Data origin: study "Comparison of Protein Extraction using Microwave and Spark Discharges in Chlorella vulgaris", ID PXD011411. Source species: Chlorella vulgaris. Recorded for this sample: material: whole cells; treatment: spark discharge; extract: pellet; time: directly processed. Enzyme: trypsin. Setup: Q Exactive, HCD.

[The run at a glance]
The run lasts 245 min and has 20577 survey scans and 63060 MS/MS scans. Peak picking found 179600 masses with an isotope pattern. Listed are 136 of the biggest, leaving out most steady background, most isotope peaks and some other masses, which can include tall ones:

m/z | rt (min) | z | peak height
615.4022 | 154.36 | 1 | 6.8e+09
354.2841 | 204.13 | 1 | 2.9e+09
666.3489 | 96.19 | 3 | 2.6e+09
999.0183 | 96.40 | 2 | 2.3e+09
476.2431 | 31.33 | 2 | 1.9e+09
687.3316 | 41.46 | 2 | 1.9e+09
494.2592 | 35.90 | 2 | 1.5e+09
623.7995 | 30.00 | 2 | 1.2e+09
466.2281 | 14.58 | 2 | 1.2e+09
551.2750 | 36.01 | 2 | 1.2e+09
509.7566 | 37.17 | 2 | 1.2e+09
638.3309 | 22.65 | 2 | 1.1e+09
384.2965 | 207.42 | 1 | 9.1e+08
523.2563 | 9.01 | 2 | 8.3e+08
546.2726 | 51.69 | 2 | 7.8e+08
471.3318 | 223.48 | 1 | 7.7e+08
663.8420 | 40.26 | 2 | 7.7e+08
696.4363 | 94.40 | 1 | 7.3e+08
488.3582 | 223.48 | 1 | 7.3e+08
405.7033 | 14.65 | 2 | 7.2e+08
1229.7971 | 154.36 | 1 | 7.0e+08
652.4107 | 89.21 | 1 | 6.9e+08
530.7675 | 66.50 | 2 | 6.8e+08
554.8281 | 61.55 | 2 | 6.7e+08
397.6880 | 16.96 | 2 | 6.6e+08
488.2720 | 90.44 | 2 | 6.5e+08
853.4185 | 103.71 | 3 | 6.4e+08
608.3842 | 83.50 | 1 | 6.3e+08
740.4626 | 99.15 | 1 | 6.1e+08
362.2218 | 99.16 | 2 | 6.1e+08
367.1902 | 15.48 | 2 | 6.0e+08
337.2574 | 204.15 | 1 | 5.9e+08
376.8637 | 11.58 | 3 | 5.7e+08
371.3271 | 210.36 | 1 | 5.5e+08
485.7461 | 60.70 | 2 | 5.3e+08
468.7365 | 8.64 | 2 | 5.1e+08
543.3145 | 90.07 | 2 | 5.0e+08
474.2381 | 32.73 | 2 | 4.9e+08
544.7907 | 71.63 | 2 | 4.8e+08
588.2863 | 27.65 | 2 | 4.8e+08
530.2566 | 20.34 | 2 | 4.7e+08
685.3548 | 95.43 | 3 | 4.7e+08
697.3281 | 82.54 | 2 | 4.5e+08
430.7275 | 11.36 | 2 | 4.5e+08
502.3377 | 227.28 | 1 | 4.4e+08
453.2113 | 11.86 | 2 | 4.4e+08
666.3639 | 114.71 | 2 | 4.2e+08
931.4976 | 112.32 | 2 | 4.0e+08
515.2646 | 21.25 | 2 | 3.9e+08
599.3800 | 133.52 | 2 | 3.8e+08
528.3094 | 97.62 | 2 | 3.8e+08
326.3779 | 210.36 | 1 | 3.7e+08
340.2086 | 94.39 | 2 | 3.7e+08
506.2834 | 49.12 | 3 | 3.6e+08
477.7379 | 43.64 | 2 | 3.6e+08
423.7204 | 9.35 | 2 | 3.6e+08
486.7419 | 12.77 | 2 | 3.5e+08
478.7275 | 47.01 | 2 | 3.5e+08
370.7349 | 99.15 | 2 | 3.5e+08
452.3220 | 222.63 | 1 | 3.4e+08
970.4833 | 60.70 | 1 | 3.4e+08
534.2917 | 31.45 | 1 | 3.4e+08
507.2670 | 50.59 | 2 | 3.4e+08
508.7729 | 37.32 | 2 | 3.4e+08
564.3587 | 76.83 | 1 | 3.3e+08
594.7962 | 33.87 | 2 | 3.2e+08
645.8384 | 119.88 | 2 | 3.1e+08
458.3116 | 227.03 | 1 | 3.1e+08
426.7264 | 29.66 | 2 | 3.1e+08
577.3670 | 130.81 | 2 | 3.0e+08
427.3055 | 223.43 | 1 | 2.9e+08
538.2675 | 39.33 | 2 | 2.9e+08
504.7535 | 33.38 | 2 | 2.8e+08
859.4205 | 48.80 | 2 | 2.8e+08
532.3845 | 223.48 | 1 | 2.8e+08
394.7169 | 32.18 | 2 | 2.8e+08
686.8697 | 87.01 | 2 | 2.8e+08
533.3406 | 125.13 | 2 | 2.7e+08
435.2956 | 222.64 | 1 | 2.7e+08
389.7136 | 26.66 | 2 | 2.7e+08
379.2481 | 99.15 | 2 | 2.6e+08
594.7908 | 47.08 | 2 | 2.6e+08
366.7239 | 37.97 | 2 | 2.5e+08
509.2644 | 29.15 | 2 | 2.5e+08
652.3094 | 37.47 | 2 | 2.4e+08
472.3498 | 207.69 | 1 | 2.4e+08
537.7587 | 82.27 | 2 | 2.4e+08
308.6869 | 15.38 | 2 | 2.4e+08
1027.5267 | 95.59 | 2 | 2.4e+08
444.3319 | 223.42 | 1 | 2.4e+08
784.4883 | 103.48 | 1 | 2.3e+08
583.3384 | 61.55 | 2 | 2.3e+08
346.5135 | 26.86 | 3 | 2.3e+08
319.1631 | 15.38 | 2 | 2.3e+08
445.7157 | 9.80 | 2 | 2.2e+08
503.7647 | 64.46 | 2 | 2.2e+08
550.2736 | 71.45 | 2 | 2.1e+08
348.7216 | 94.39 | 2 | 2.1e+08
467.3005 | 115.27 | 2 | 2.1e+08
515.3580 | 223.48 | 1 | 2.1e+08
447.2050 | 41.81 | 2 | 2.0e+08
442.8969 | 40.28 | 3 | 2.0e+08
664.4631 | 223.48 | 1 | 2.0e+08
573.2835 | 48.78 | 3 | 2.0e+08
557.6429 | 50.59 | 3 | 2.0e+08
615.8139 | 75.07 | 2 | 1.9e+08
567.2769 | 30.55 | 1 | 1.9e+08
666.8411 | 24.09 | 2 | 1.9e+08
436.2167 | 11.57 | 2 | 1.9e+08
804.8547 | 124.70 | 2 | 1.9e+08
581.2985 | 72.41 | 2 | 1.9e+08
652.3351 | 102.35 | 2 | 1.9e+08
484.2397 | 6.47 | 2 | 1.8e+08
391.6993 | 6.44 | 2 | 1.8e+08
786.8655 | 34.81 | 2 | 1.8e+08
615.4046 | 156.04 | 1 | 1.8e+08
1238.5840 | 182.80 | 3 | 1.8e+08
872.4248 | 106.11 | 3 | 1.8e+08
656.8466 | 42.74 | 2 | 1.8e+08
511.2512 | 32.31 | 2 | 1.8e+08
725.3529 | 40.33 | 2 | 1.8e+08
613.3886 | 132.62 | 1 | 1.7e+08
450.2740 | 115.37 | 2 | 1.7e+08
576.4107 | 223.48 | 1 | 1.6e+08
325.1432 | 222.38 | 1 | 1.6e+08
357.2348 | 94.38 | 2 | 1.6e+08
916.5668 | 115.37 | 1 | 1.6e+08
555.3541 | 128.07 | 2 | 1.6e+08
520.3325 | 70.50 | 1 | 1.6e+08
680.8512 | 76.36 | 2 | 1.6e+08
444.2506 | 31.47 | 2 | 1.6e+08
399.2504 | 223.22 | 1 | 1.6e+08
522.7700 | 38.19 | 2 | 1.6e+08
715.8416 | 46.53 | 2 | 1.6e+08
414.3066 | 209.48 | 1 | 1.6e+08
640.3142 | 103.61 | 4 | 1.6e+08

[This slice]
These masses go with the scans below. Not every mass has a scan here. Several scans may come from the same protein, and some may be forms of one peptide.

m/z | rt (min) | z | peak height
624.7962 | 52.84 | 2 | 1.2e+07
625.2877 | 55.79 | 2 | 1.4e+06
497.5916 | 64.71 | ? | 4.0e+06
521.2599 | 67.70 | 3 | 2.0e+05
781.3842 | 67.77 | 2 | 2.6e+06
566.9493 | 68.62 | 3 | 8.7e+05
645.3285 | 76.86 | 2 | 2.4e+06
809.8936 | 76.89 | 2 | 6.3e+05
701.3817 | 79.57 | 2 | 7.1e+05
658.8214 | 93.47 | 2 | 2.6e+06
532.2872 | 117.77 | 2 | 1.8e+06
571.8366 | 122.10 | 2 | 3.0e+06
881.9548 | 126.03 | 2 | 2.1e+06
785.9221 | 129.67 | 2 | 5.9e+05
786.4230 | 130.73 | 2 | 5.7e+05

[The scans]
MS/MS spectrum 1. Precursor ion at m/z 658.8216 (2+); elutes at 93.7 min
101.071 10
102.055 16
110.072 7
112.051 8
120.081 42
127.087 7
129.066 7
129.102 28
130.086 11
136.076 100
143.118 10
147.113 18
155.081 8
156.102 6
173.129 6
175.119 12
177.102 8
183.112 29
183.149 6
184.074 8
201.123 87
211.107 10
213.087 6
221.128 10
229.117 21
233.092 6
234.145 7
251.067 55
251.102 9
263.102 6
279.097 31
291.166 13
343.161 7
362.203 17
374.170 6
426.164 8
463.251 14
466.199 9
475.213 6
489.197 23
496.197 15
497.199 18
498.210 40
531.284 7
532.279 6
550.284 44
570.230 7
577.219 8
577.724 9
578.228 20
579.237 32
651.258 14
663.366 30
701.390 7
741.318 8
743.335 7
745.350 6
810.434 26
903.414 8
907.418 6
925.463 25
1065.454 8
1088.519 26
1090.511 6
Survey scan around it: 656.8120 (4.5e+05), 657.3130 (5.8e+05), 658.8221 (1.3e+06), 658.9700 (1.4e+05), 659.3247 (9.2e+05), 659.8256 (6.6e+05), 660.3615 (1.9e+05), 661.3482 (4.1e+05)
Fragment ions: Imm-Y = 136.076, a2 = 201.123, y6 = 550.284, Imm-F = 120.081, internal YD = 279.097, y7 = 663.366, y1-H2O = 129.102, y10 = 1088.519, y8 = 810.434, y9 = 925.463, b4-H2O = 489.197, b2 = 229.117, y1 = 147.113, y4 = 362.203, a1 = 102.055, y5 = 463.251, y3 = 291.166, y1-NH3 = 130.086, internal AG-CO = 101.071, b2-H2O = 211.107, internal YD-CO = 251.102, internal YDF = 426.164, internal AG = 129.066, y2 = 234.145, internal DF = 263.102, b3-H2O = 374.170
Assignment: EVYDFLSTAGSK
Confidence: very high, 99%

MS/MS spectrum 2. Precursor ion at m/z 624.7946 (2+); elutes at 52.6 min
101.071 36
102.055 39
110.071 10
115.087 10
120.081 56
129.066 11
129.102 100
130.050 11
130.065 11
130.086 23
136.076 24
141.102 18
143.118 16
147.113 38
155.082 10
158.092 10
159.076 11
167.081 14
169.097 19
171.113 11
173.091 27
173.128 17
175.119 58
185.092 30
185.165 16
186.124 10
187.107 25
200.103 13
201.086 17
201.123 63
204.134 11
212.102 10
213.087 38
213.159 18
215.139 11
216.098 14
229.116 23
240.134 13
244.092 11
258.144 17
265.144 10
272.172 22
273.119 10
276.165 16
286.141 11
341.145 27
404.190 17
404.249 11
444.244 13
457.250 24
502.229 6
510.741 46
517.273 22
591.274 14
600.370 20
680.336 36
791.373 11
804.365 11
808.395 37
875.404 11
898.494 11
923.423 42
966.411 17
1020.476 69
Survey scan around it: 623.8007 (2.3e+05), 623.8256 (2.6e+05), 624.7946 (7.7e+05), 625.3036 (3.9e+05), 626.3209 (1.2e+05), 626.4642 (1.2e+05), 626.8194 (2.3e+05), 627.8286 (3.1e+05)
Fragment ions: y8 = 1020.476, a2 = 201.123, y1 = 175.119, y8++ = 510.741, y7 = 923.423, Imm-E = 102.055, y6 = 808.395, y5 = 680.336, Imm-Q = 101.071, internal PDQ = 341.145, Imm-Y = 136.076, b2 = 229.116, y4 = 517.273, y3 = 404.190, y6-NH3 = 791.373, y2-NH3 = 273.119, y1-NH3 = 158.092, y8-NH3++ = 502.229
Assignment: VEPDQYINDR
Confidence: very high, 99%

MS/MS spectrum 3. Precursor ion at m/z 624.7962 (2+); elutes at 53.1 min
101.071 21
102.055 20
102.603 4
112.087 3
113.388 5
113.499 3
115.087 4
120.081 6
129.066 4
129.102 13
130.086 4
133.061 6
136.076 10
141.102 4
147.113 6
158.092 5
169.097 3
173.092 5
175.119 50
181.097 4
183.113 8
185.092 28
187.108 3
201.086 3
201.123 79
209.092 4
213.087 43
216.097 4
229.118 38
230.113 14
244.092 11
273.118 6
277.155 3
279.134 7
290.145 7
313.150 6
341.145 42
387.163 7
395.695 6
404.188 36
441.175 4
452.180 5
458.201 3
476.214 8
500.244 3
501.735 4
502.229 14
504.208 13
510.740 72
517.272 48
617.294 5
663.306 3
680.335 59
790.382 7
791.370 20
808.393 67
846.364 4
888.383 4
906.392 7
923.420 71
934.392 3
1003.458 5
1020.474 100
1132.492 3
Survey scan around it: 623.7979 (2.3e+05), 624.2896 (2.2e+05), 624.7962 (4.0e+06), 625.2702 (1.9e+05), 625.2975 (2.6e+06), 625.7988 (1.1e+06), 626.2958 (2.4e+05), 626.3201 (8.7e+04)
The same precursor as scan 2. Recurring here: scan 2's y1, y3, y4, y5, y6, y7, y8 and y8++.
Fragment ions: y8 = 1020.474, a2 = 201.123, y8++ = 510.740, y7 = 923.420, y6 = 808.393, y5 = 680.335, y1 = 175.119, y4 = 517.272, internal PD = 213.087, internal PDQ = 341.145, b2 = 229.118, y3 = 404.188, internal PD-CO = 185.092, Imm-Q = 101.071, Imm-E = 102.055, y6-NH3 = 791.370, y8-NH3++ = 502.229, internal PDQY = 504.208, internal DQ = 244.092, Imm-Y = 136.076, y7-NH3 = 906.392, y2 = 290.145, y6-H2O = 790.382, y3-NH3 = 387.163, y6-H2O++ = 395.695, y2-NH3 = 273.118, y1-NH3 = 158.092, internal PDQYI = 617.294, internal DQ-CO = 216.097, y8-H2O++ = 501.735, y4-NH3 = 500.244, y9-NH3 = 1132.492, Imm-R-NH3 = 112.087, y5-NH3 = 663.306, internal YI = 277.155
Assignment: VEPDQYINDR
Confidence: very high, 99%

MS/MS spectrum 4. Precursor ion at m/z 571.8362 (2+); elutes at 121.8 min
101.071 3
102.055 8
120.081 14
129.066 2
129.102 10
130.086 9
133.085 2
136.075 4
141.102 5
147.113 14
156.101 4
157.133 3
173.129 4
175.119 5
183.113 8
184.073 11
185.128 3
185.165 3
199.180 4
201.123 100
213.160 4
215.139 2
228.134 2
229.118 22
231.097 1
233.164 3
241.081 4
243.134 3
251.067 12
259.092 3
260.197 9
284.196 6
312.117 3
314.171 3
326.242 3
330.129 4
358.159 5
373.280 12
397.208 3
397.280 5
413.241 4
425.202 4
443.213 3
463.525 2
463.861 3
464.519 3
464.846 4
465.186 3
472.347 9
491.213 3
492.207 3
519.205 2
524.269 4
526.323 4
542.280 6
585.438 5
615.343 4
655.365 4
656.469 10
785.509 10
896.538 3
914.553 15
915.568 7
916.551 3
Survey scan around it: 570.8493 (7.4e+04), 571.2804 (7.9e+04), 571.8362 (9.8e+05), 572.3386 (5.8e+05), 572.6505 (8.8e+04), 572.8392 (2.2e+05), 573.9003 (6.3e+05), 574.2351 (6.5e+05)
Fragment ions: a2 = 201.123, b2 = 229.118, y8 = 914.553, y1 = 147.113, y3 = 373.280, y1-H2O = 129.102, y6 = 656.469, y7 = 785.509, y2 = 260.197, y1-NH3 = 130.086, y4 = 472.347, Imm-E = 102.055, internal ALV = 284.196, y5 = 585.438, b3 = 358.159, internal ALVL = 397.280, internal EALV = 413.241, internal EE-H2O = 241.081, internal LV = 213.160, internal EEA = 330.129, internal AL = 185.128, internal LEEA = 443.213, internal LE = 243.134, internal EE = 259.092, internal EAL = 314.171, y8-H2O = 896.538, internal LV-CO = 185.165, internal AL-CO = 157.133, internal LVL = 326.242, internal EEA-H2O = 312.117, internal LE-CO = 215.139, internal EE-CO = 231.097
Assignment: DLEEALVLIK
Confidence: very high, 99%

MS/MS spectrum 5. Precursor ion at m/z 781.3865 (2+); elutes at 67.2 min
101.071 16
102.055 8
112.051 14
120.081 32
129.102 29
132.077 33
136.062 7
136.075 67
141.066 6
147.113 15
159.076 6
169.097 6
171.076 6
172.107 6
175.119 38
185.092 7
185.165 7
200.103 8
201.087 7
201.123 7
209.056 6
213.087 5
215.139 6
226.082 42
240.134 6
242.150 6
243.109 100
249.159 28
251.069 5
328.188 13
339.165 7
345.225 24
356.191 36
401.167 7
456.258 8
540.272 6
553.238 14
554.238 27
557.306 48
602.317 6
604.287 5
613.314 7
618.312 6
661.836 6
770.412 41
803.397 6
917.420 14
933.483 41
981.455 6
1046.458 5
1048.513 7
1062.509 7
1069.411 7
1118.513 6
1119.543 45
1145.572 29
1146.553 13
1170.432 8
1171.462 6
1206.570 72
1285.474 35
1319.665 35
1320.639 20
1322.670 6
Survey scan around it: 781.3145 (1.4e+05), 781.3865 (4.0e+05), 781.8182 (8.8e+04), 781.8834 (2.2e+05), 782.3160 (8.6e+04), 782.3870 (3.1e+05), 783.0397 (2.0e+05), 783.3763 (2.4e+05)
Fragment ions: b2 = 243.109, y12 = 1206.570, Imm-Y = 136.075, y5 = 557.306, y11 = 1119.543, b2-NH3 = 226.082, y9 = 933.483, y8 = 770.412, y1 = 175.119, b3 = 356.191, y13 = 1319.665, y3 = 345.225, Imm-Q = 101.071, Imm-E = 102.055, y10 = 1062.509, internal LS = 201.123, internal PD-CO = 185.092, b3-NH3 = 339.165, y5-NH3 = 540.272, internal QL = 242.150, internal PD = 213.087
Assignment: NQLSGEYGGVPDVAR
Confidence: very high, 99%

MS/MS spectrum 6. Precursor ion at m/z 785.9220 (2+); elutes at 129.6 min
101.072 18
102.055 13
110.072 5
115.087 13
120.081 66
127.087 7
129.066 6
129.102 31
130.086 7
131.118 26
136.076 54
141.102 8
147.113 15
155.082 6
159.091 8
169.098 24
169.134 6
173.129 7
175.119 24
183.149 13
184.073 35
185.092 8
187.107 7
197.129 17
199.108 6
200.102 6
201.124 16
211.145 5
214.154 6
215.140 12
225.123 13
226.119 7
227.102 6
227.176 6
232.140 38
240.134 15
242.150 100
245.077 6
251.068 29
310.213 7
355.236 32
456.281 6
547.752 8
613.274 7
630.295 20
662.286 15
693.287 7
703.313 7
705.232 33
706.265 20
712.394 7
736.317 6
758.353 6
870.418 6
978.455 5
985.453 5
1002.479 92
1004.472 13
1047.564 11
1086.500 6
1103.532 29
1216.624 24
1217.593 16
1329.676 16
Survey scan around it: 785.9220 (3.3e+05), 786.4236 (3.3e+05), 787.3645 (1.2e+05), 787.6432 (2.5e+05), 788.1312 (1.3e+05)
Fragment ions: b2 = 242.150, y8 = 1002.479, Imm-F = 120.081, y2 = 232.140, b3 = 355.236, y9 = 1103.532, y1 = 175.119, y10 = 1216.624, y5 = 630.295, Imm-Q = 101.072, internal LT-H2O = 197.129, y11 = 1329.676, b2-NH3 = 225.123, internal LT = 215.140, Imm-W = 159.091, internal QP = 226.119, y5-NH3 = 613.274, y9-NH3 = 1086.500, internal LL = 227.176, y6 = 758.353, internal QLLT = 456.281, a2 = 214.154, internal TP = 199.108, y8-NH3 = 985.453
Assignment: LQLLTPFQPWDGR
Confidence: very high, 99%

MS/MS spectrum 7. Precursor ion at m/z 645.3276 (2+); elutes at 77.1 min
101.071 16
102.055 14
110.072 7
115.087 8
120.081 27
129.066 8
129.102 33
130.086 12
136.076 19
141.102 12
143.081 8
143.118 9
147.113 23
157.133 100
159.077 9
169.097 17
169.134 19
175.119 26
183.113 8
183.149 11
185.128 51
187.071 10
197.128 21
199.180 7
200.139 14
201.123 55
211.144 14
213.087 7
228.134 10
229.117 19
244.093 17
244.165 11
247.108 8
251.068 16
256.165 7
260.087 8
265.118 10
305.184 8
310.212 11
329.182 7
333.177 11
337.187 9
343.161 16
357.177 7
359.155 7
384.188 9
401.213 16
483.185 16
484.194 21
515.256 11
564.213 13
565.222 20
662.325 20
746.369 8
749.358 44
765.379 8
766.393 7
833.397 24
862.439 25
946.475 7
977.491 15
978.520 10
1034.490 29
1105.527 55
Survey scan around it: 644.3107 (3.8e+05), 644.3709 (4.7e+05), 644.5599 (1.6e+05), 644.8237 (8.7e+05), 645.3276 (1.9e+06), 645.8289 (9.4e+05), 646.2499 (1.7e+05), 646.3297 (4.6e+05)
Fragment ions: a2 = 157.133, y10 = 1105.527, b2 = 185.128, y6 = 749.358, y9 = 1034.490, Imm-F = 120.081, y1 = 175.119, y7 = 862.439, y5 = 662.325, internal AGD = 244.093, y3 = 401.213, Imm-E = 102.055, y4 = 515.256, y3-NH3 = 384.188, b3 = 256.165, internal IAGD = 357.177
Assignment: AIAGDLSFNPER
Confidence: very high, 99%

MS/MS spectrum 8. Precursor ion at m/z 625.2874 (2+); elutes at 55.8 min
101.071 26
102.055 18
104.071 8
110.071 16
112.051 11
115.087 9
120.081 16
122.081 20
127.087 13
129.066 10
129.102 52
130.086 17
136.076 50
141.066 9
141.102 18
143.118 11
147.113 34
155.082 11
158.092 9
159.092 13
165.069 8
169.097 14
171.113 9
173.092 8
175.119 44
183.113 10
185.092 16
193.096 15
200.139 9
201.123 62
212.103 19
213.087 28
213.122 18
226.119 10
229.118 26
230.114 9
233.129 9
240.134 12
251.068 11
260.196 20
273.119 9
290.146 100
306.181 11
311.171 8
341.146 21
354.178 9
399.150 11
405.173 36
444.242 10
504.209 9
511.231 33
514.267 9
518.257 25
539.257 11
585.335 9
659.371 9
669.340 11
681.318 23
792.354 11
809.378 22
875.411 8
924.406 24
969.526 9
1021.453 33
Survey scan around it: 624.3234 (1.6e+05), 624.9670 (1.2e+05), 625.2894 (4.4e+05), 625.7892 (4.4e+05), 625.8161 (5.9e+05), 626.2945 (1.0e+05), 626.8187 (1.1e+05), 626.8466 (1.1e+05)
Against scan 3, this peptide measures about 0.98 Da heavier. Shared peaks include that scan's b2, y1 and y2. Shifted by that mass: that scan's y3 to 405.173, y4 to 518.257, y5 to 681.318, y6 to 809.378, y7 to 924.406.
Fragment ions: y2 = 290.146, a2 = 201.123, Imm-Y = 136.076, y1 = 175.119, y3 = 405.173, y8++ = 511.231, y8 = 1021.453, internal PD = 213.087, Imm-Q = 101.071, b2 = 229.118, y4 = 518.257, y7 = 924.406, y5 = 681.318, y6 = 809.378, internal PDQ = 341.146, Imm-E = 102.055, internal PD-CO = 185.092, y6-NH3 = 792.354, internal PDQY = 504.209, y2-NH3 = 273.119, y1-NH3 = 158.092
Assignment: VEPDQYIN(+0.98)DR
Confidence: very high, 99%

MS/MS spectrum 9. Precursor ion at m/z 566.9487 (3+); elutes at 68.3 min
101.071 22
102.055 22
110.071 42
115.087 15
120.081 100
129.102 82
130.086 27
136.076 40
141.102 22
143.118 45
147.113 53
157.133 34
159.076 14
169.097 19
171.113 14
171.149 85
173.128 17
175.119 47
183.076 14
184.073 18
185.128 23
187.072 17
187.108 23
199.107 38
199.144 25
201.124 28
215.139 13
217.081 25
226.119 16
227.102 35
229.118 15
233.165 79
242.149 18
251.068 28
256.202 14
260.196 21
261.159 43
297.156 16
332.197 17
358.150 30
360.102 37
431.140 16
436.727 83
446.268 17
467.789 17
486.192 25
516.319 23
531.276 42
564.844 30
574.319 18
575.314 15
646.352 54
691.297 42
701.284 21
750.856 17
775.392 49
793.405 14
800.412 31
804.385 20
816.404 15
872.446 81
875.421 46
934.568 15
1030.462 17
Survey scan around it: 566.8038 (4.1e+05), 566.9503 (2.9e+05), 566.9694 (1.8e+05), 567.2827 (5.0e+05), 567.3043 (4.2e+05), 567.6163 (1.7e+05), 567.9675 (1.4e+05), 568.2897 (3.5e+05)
Fragment ions: a2 = 171.149, y1-H2O = 129.102, y1 = 147.113, Imm-H = 110.071, Imm-Y = 136.076, y7 = 800.412, y1-NH3 = 130.086, b2 = 199.144, Imm-E = 102.055, Imm-Q = 101.071, y2 = 260.196, y5 = 574.319, y13++ = 750.856, y9 = 1030.462
Assignment: VVYGHLDDPEGQEIK
Confidence: high, 90%

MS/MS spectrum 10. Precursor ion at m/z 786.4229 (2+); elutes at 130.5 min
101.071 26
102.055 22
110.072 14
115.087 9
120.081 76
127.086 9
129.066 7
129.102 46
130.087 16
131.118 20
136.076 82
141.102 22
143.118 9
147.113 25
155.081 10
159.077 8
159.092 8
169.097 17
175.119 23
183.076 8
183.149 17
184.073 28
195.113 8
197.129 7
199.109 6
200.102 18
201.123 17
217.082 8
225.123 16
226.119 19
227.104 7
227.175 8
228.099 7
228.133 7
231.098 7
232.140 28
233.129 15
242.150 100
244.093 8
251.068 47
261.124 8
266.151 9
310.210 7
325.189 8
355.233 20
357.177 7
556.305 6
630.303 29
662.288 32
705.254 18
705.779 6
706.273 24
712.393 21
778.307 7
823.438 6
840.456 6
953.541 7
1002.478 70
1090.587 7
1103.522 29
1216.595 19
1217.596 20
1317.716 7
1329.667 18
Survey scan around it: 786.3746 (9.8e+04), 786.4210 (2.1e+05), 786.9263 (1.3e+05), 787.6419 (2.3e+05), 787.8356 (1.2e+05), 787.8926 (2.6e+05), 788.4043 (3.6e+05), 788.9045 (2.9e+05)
Fragment ions: b2 = 242.150, Imm-F = 120.081, y8 = 1002.478, y9 = 1103.522, y5 = 630.303, y2 = 232.140, Imm-Q = 101.071, y1 = 175.119, b3 = 355.233, b2-NH3 = 225.123, Imm-W = 159.092
Assignment: LQLLTPFQPWDGR picked at isotope +1
Confidence: very high, 99%

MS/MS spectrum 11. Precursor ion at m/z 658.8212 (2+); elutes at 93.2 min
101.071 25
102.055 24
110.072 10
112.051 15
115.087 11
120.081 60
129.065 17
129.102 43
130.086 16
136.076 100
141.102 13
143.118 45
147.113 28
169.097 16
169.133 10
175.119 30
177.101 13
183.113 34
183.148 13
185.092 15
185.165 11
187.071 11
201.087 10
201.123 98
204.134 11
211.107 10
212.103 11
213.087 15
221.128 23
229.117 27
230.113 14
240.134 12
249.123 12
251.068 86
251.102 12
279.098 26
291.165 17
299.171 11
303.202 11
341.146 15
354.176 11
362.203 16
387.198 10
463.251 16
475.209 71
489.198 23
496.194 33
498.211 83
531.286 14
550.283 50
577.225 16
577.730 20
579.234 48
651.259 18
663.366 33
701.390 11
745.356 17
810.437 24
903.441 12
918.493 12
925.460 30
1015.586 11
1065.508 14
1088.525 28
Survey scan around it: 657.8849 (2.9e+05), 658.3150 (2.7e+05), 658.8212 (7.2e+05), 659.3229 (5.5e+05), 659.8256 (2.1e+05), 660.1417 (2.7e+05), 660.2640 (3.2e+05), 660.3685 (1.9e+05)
Same precursor as scan 1. Shared peaks include that scan's y3, y4, y5, y6, y7, y8, y9 and y10.
Fragment ions: Imm-Y = 136.076, a2 = 201.123, Imm-F = 120.081, y6 = 550.283, y1-H2O = 129.102, y7 = 663.366, y9 = 925.460, y10 = 1088.525, y1 = 147.113, b2 = 229.117, y8 = 810.437, a1 = 102.055, b4-H2O = 489.198, y3 = 291.165, y5 = 463.251, y1-NH3 = 130.086, y4 = 362.203, internal TAG = 230.113, internal TAG-H2O = 212.103, b2-H2O = 211.107
Assignment: EVYDFLSTAGSK
Confidence: very high, 99%

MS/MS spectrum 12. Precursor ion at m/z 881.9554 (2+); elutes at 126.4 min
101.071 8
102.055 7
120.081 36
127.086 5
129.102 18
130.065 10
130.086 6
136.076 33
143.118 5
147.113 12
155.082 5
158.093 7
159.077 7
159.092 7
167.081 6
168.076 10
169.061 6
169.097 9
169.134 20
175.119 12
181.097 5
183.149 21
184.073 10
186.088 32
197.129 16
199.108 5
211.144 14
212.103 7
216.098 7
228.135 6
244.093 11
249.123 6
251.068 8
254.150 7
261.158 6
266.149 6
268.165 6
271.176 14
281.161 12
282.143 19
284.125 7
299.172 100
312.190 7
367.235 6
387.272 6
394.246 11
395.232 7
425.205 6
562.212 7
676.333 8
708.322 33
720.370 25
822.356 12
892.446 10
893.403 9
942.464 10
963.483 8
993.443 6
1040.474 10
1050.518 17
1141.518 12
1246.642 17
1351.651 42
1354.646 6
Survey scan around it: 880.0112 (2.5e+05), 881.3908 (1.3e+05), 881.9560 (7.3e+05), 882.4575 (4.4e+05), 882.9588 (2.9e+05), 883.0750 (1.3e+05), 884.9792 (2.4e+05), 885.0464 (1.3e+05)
Fragment ions: b3 = 299.172, y12 = 1351.651, Imm-F = 120.081, y6 = 708.322, Imm-Y = 136.076, b2 = 186.088, internal LP-CO = 183.149, b3-NH3 = 282.143, y1-H2O = 129.102, internal LP = 211.144, a3 = 271.176, b3-H2O = 281.161, y1 = 147.113, y10 = 1141.518, y7 = 822.356, b4-H2O = 394.246, y9 = 1040.474, b2-H2O = 168.076, internal PA = 169.097, y8 = 893.403, a1 = 101.071, y12++ = 676.333, internal PADYD = 562.212, internal PAD = 284.125, a2 = 158.093, internal NP = 212.103, internal PLT = 312.190, b4-NH3 = 395.232, b2-NH3 = 169.061, y1-NH3 = 130.086, y3 = 425.205, internal TF = 249.123
Assignment: QGLLPLTFANPADYDK
Confidence: very high, 99%

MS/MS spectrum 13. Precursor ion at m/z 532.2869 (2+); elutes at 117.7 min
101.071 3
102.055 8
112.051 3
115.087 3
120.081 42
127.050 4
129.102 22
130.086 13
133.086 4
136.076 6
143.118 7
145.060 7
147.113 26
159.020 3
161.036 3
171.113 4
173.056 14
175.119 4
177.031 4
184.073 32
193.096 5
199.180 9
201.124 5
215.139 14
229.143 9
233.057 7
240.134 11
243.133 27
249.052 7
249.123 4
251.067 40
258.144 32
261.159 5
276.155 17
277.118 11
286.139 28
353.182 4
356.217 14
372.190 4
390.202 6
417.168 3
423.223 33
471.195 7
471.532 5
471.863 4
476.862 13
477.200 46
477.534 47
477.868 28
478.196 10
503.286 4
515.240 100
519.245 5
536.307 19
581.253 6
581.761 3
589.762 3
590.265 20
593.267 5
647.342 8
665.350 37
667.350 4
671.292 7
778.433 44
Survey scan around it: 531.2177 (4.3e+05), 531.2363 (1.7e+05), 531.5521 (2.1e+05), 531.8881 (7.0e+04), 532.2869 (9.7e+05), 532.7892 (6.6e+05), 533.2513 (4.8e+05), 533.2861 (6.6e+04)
Fragment ions: y6 = 778.433, Imm-F = 120.081, y5 = 665.350, y3 = 423.223, a3 = 258.144, b3 = 286.139, y1 = 147.113, y1-H2O = 129.102, y4 = 536.307, y2 = 276.155, b2 = 173.056, internal LIE = 356.217, y1-NH3 = 130.086, Imm-E = 102.055, y5-H2O = 647.342, a2 = 145.060, internal EIF = 390.202, internal EIFE = 519.245, internal EIF-H2O = 372.190, internal IEIF = 503.286
Assignment: DGLIEIFEK
Confidence: very high, 99%

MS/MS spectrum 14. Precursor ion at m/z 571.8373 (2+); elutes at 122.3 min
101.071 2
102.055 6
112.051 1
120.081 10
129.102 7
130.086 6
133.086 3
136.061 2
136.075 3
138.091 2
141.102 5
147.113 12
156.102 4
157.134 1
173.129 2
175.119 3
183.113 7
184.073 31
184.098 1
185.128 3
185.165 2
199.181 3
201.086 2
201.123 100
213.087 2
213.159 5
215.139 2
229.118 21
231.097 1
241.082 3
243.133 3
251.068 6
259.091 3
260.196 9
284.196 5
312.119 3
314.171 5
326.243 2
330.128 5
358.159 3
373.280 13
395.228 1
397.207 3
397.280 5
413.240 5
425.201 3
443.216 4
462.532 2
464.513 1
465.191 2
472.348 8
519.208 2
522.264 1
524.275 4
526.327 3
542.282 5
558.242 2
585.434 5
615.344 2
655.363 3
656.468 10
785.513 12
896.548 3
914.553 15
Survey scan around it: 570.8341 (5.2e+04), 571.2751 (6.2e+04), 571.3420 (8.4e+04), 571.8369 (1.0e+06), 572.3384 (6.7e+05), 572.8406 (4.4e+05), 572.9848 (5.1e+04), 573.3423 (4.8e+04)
Same precursor as scan 4. The peaks in common include scan 4's y1, y2, y3, y4, y5, y6, y7 and y8.
Fragment ions: a2 = 201.123, b2 = 229.118, y8 = 914.553, y3 = 373.280, y1 = 147.113, y7 = 785.513, y6 = 656.468, y2 = 260.196, y4 = 472.348, y1-H2O = 129.102, Imm-E = 102.055, y1-NH3 = 130.086, internal ALV = 284.196, internal EALV = 413.240, y5 = 585.434, internal EEA = 330.128, internal EAL = 314.171, internal LV = 213.159, internal ALVL = 397.280, internal LEEA = 443.216, b3 = 358.159, internal LE = 243.133, internal EE = 259.091, internal EEA-H2O = 312.119, internal EE-H2O = 241.082, internal AL = 185.128, y8-H2O = 896.548, internal LVL = 326.243, internal EA = 201.086, internal LE-CO = 215.139, internal LV-CO = 185.165, b5 = 558.242, internal EE-CO = 231.097, internal AL-CO = 157.134
Assignment: DLEEALVLIK
Confidence: very high, 99%

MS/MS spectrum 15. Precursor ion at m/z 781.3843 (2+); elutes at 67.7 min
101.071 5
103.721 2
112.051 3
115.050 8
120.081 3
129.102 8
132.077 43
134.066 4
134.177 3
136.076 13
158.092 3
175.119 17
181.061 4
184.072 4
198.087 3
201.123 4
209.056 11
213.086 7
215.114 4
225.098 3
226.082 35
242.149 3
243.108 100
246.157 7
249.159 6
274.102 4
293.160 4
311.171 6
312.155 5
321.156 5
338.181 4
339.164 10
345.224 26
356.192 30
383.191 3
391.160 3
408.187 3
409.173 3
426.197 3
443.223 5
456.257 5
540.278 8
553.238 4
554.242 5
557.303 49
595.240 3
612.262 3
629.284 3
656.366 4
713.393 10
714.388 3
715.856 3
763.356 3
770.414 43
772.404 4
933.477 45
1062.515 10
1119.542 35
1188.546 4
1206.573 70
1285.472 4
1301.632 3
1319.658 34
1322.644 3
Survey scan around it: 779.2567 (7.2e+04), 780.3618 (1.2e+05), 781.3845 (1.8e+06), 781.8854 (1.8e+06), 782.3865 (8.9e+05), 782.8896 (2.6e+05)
The same precursor as scan 5. Recurring here: that scan's y3, y5, y8, y9, y10, y11, y12 and y13.
Fragment ions: b2 = 243.108, y12 = 1206.573, y5 = 557.303, y9 = 933.477, y8 = 770.414, b2-NH3 = 226.082, y11 = 1119.542, y13 = 1319.658, b3 = 356.192, y3 = 345.224, y1 = 175.119, Imm-Y = 136.076, b3-NH3 = 339.164, y10 = 1062.515, y7 = 713.393, y5-NH3 = 540.278, internal GG = 115.050, y2 = 246.157, internal PD = 213.086, internal GGVP = 311.171, b4 = 443.223, Imm-Q = 101.071, internal VPD = 312.155, a2 = 215.114, internal SGE = 274.102, y6 = 656.366, b3-H2O = 338.181, internal LS = 201.123, internal QL = 242.149, internal PDVA = 383.191, b2-H2O = 225.098, b4-NH3 = 426.197, y1-NH3 = 158.092, b6 = 629.284, b6-NH3 = 612.262
Assignment: NQLSGEYGGVPDVAR
Confidence: very high, 99%

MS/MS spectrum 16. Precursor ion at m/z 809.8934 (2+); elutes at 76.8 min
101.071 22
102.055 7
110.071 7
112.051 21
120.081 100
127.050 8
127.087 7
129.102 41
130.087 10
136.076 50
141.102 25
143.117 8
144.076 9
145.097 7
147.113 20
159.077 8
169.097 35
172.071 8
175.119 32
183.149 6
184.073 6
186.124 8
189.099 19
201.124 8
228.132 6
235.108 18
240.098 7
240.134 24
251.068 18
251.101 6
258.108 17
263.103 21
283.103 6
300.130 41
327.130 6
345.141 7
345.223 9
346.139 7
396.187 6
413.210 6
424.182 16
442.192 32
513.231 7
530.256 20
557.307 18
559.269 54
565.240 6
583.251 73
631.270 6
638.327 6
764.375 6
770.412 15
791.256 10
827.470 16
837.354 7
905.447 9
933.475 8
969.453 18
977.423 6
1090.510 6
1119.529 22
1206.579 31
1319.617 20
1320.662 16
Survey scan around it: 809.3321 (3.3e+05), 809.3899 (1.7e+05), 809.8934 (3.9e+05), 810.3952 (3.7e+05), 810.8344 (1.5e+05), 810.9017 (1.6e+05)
Against scan 5, the neutral mass is about 57.01 Da heavier. The peaks in common include scan 5's y1, y3, y5, y8, y9, y11 and y12. Shifted by that mass: that scan's b2 to 300.130, b3 to 413.210.
Fragment ions: Imm-Y = 136.076, b2 = 300.130, y1 = 175.119, y12 = 1206.579, Imm-Q = 101.071, y11 = 1119.529, y5 = 557.307, y8 = 770.412, y3 = 345.223, a1 = 144.076, y9 = 933.475, b1 = 172.071, Imm-E = 102.055, b2-NH3 = 283.103, b3 = 413.210, b3-NH3 = 396.187
Assignment: (+57.02)-NQLSGEYGGVPDVAR
Confidence: high, 85%

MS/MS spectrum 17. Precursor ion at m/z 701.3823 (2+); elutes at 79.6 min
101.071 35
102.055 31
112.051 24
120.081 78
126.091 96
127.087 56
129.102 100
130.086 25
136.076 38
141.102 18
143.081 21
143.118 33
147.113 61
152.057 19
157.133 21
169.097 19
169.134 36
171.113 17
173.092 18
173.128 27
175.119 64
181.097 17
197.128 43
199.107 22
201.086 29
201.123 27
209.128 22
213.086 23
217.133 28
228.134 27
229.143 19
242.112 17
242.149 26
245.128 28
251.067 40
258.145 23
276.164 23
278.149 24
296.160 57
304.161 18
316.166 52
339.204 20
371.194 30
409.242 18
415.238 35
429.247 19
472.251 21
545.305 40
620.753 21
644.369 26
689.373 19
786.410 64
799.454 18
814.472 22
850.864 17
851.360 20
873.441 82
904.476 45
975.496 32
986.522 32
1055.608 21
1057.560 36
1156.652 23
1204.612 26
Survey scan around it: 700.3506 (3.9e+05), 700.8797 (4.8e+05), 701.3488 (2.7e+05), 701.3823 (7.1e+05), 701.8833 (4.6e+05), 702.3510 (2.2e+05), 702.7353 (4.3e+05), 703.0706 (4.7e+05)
Fragment ions: y8 = 873.441, Imm-F = 120.081, y7 = 786.410, y1 = 175.119, internal PFA = 316.166, b2 = 197.128, y4 = 545.305, a2 = 169.134, y10 = 1057.560, Imm-Q = 101.071, b4 = 415.238, y9 = 986.522, Imm-E = 102.055, internal EQI = 371.194, internal PFAI = 429.247, internal SPG = 242.112
Assignment: VPFAISPGSEQIR picked at isotope +1
Confidence: very high, 99%

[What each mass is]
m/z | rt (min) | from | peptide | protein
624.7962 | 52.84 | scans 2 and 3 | VEPDQYINDR | Aconitate hydratase, mitochondrial (A0A9D4Z034)
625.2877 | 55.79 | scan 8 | VEPDQYIN(+0.98)DR | Aconitate hydratase, mitochondrial (A0A9D4Z034)
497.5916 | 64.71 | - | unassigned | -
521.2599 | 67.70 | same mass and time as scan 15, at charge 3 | NQLSGEYGGVPDVAR | Aconitate hydratase, mitochondrial (A0A9D4Z034)
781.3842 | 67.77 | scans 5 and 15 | NQLSGEYGGVPDVAR | Aconitate hydratase, mitochondrial (A0A9D4Z034)
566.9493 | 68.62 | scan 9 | VVYGHLDDPEGQEIK | Aconitate hydratase, mitochondrial (A0A9D4Z034)
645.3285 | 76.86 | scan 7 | AIAGDLSFNPER | Aconitate hydratase, mitochondrial (A0A9D4Z034)
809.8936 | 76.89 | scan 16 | (+57.02)-NQLSGEYGGVPDVAR | Aconitate hydratase, mitochondrial (A0A9D4Z034)
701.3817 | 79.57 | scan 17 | VPFAISPGSEQIR picked at isotope +1 | Aconitate hydratase, mitochondrial (A0A9D4Z034)
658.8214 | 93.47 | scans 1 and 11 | EVYDFLSTAGSK | Aconitate hydratase, mitochondrial (A0A9D4Z034)
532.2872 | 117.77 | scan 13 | DGLIEIFEK | Aconitate hydratase, mitochondrial (A0A9D4Z034)
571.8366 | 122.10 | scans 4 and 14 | DLEEALVLIK | Aconitate hydratase, mitochondrial (A0A9D4Z034)
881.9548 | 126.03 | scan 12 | QGLLPLTFANPADYDK | Aconitate hydratase, mitochondrial (A0A9D4Z034)
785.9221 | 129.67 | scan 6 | LQLLTPFQPWDGR | Aconitate hydratase, mitochondrial (A0A9D4Z034)
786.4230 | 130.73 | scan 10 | LQLLTPFQPWDGR picked at isotope +1 | Aconitate hydratase, mitochondrial (A0A9D4Z034)

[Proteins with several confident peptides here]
- Scans 1, 2, 3, 4, 5, 6, 7, 8, 9, 10, 11, 12, 13, 14, 15, 16 and 17: 10 peptides of Aconitate hydratase, mitochondrial (D9Q98_001559, A0A9D4Z034). These scans cover residues 38-47, 72-86, 162-173, 425-437, 443-451, 513-524, 576-598, 645-659 and 713-728 of its 791 residues.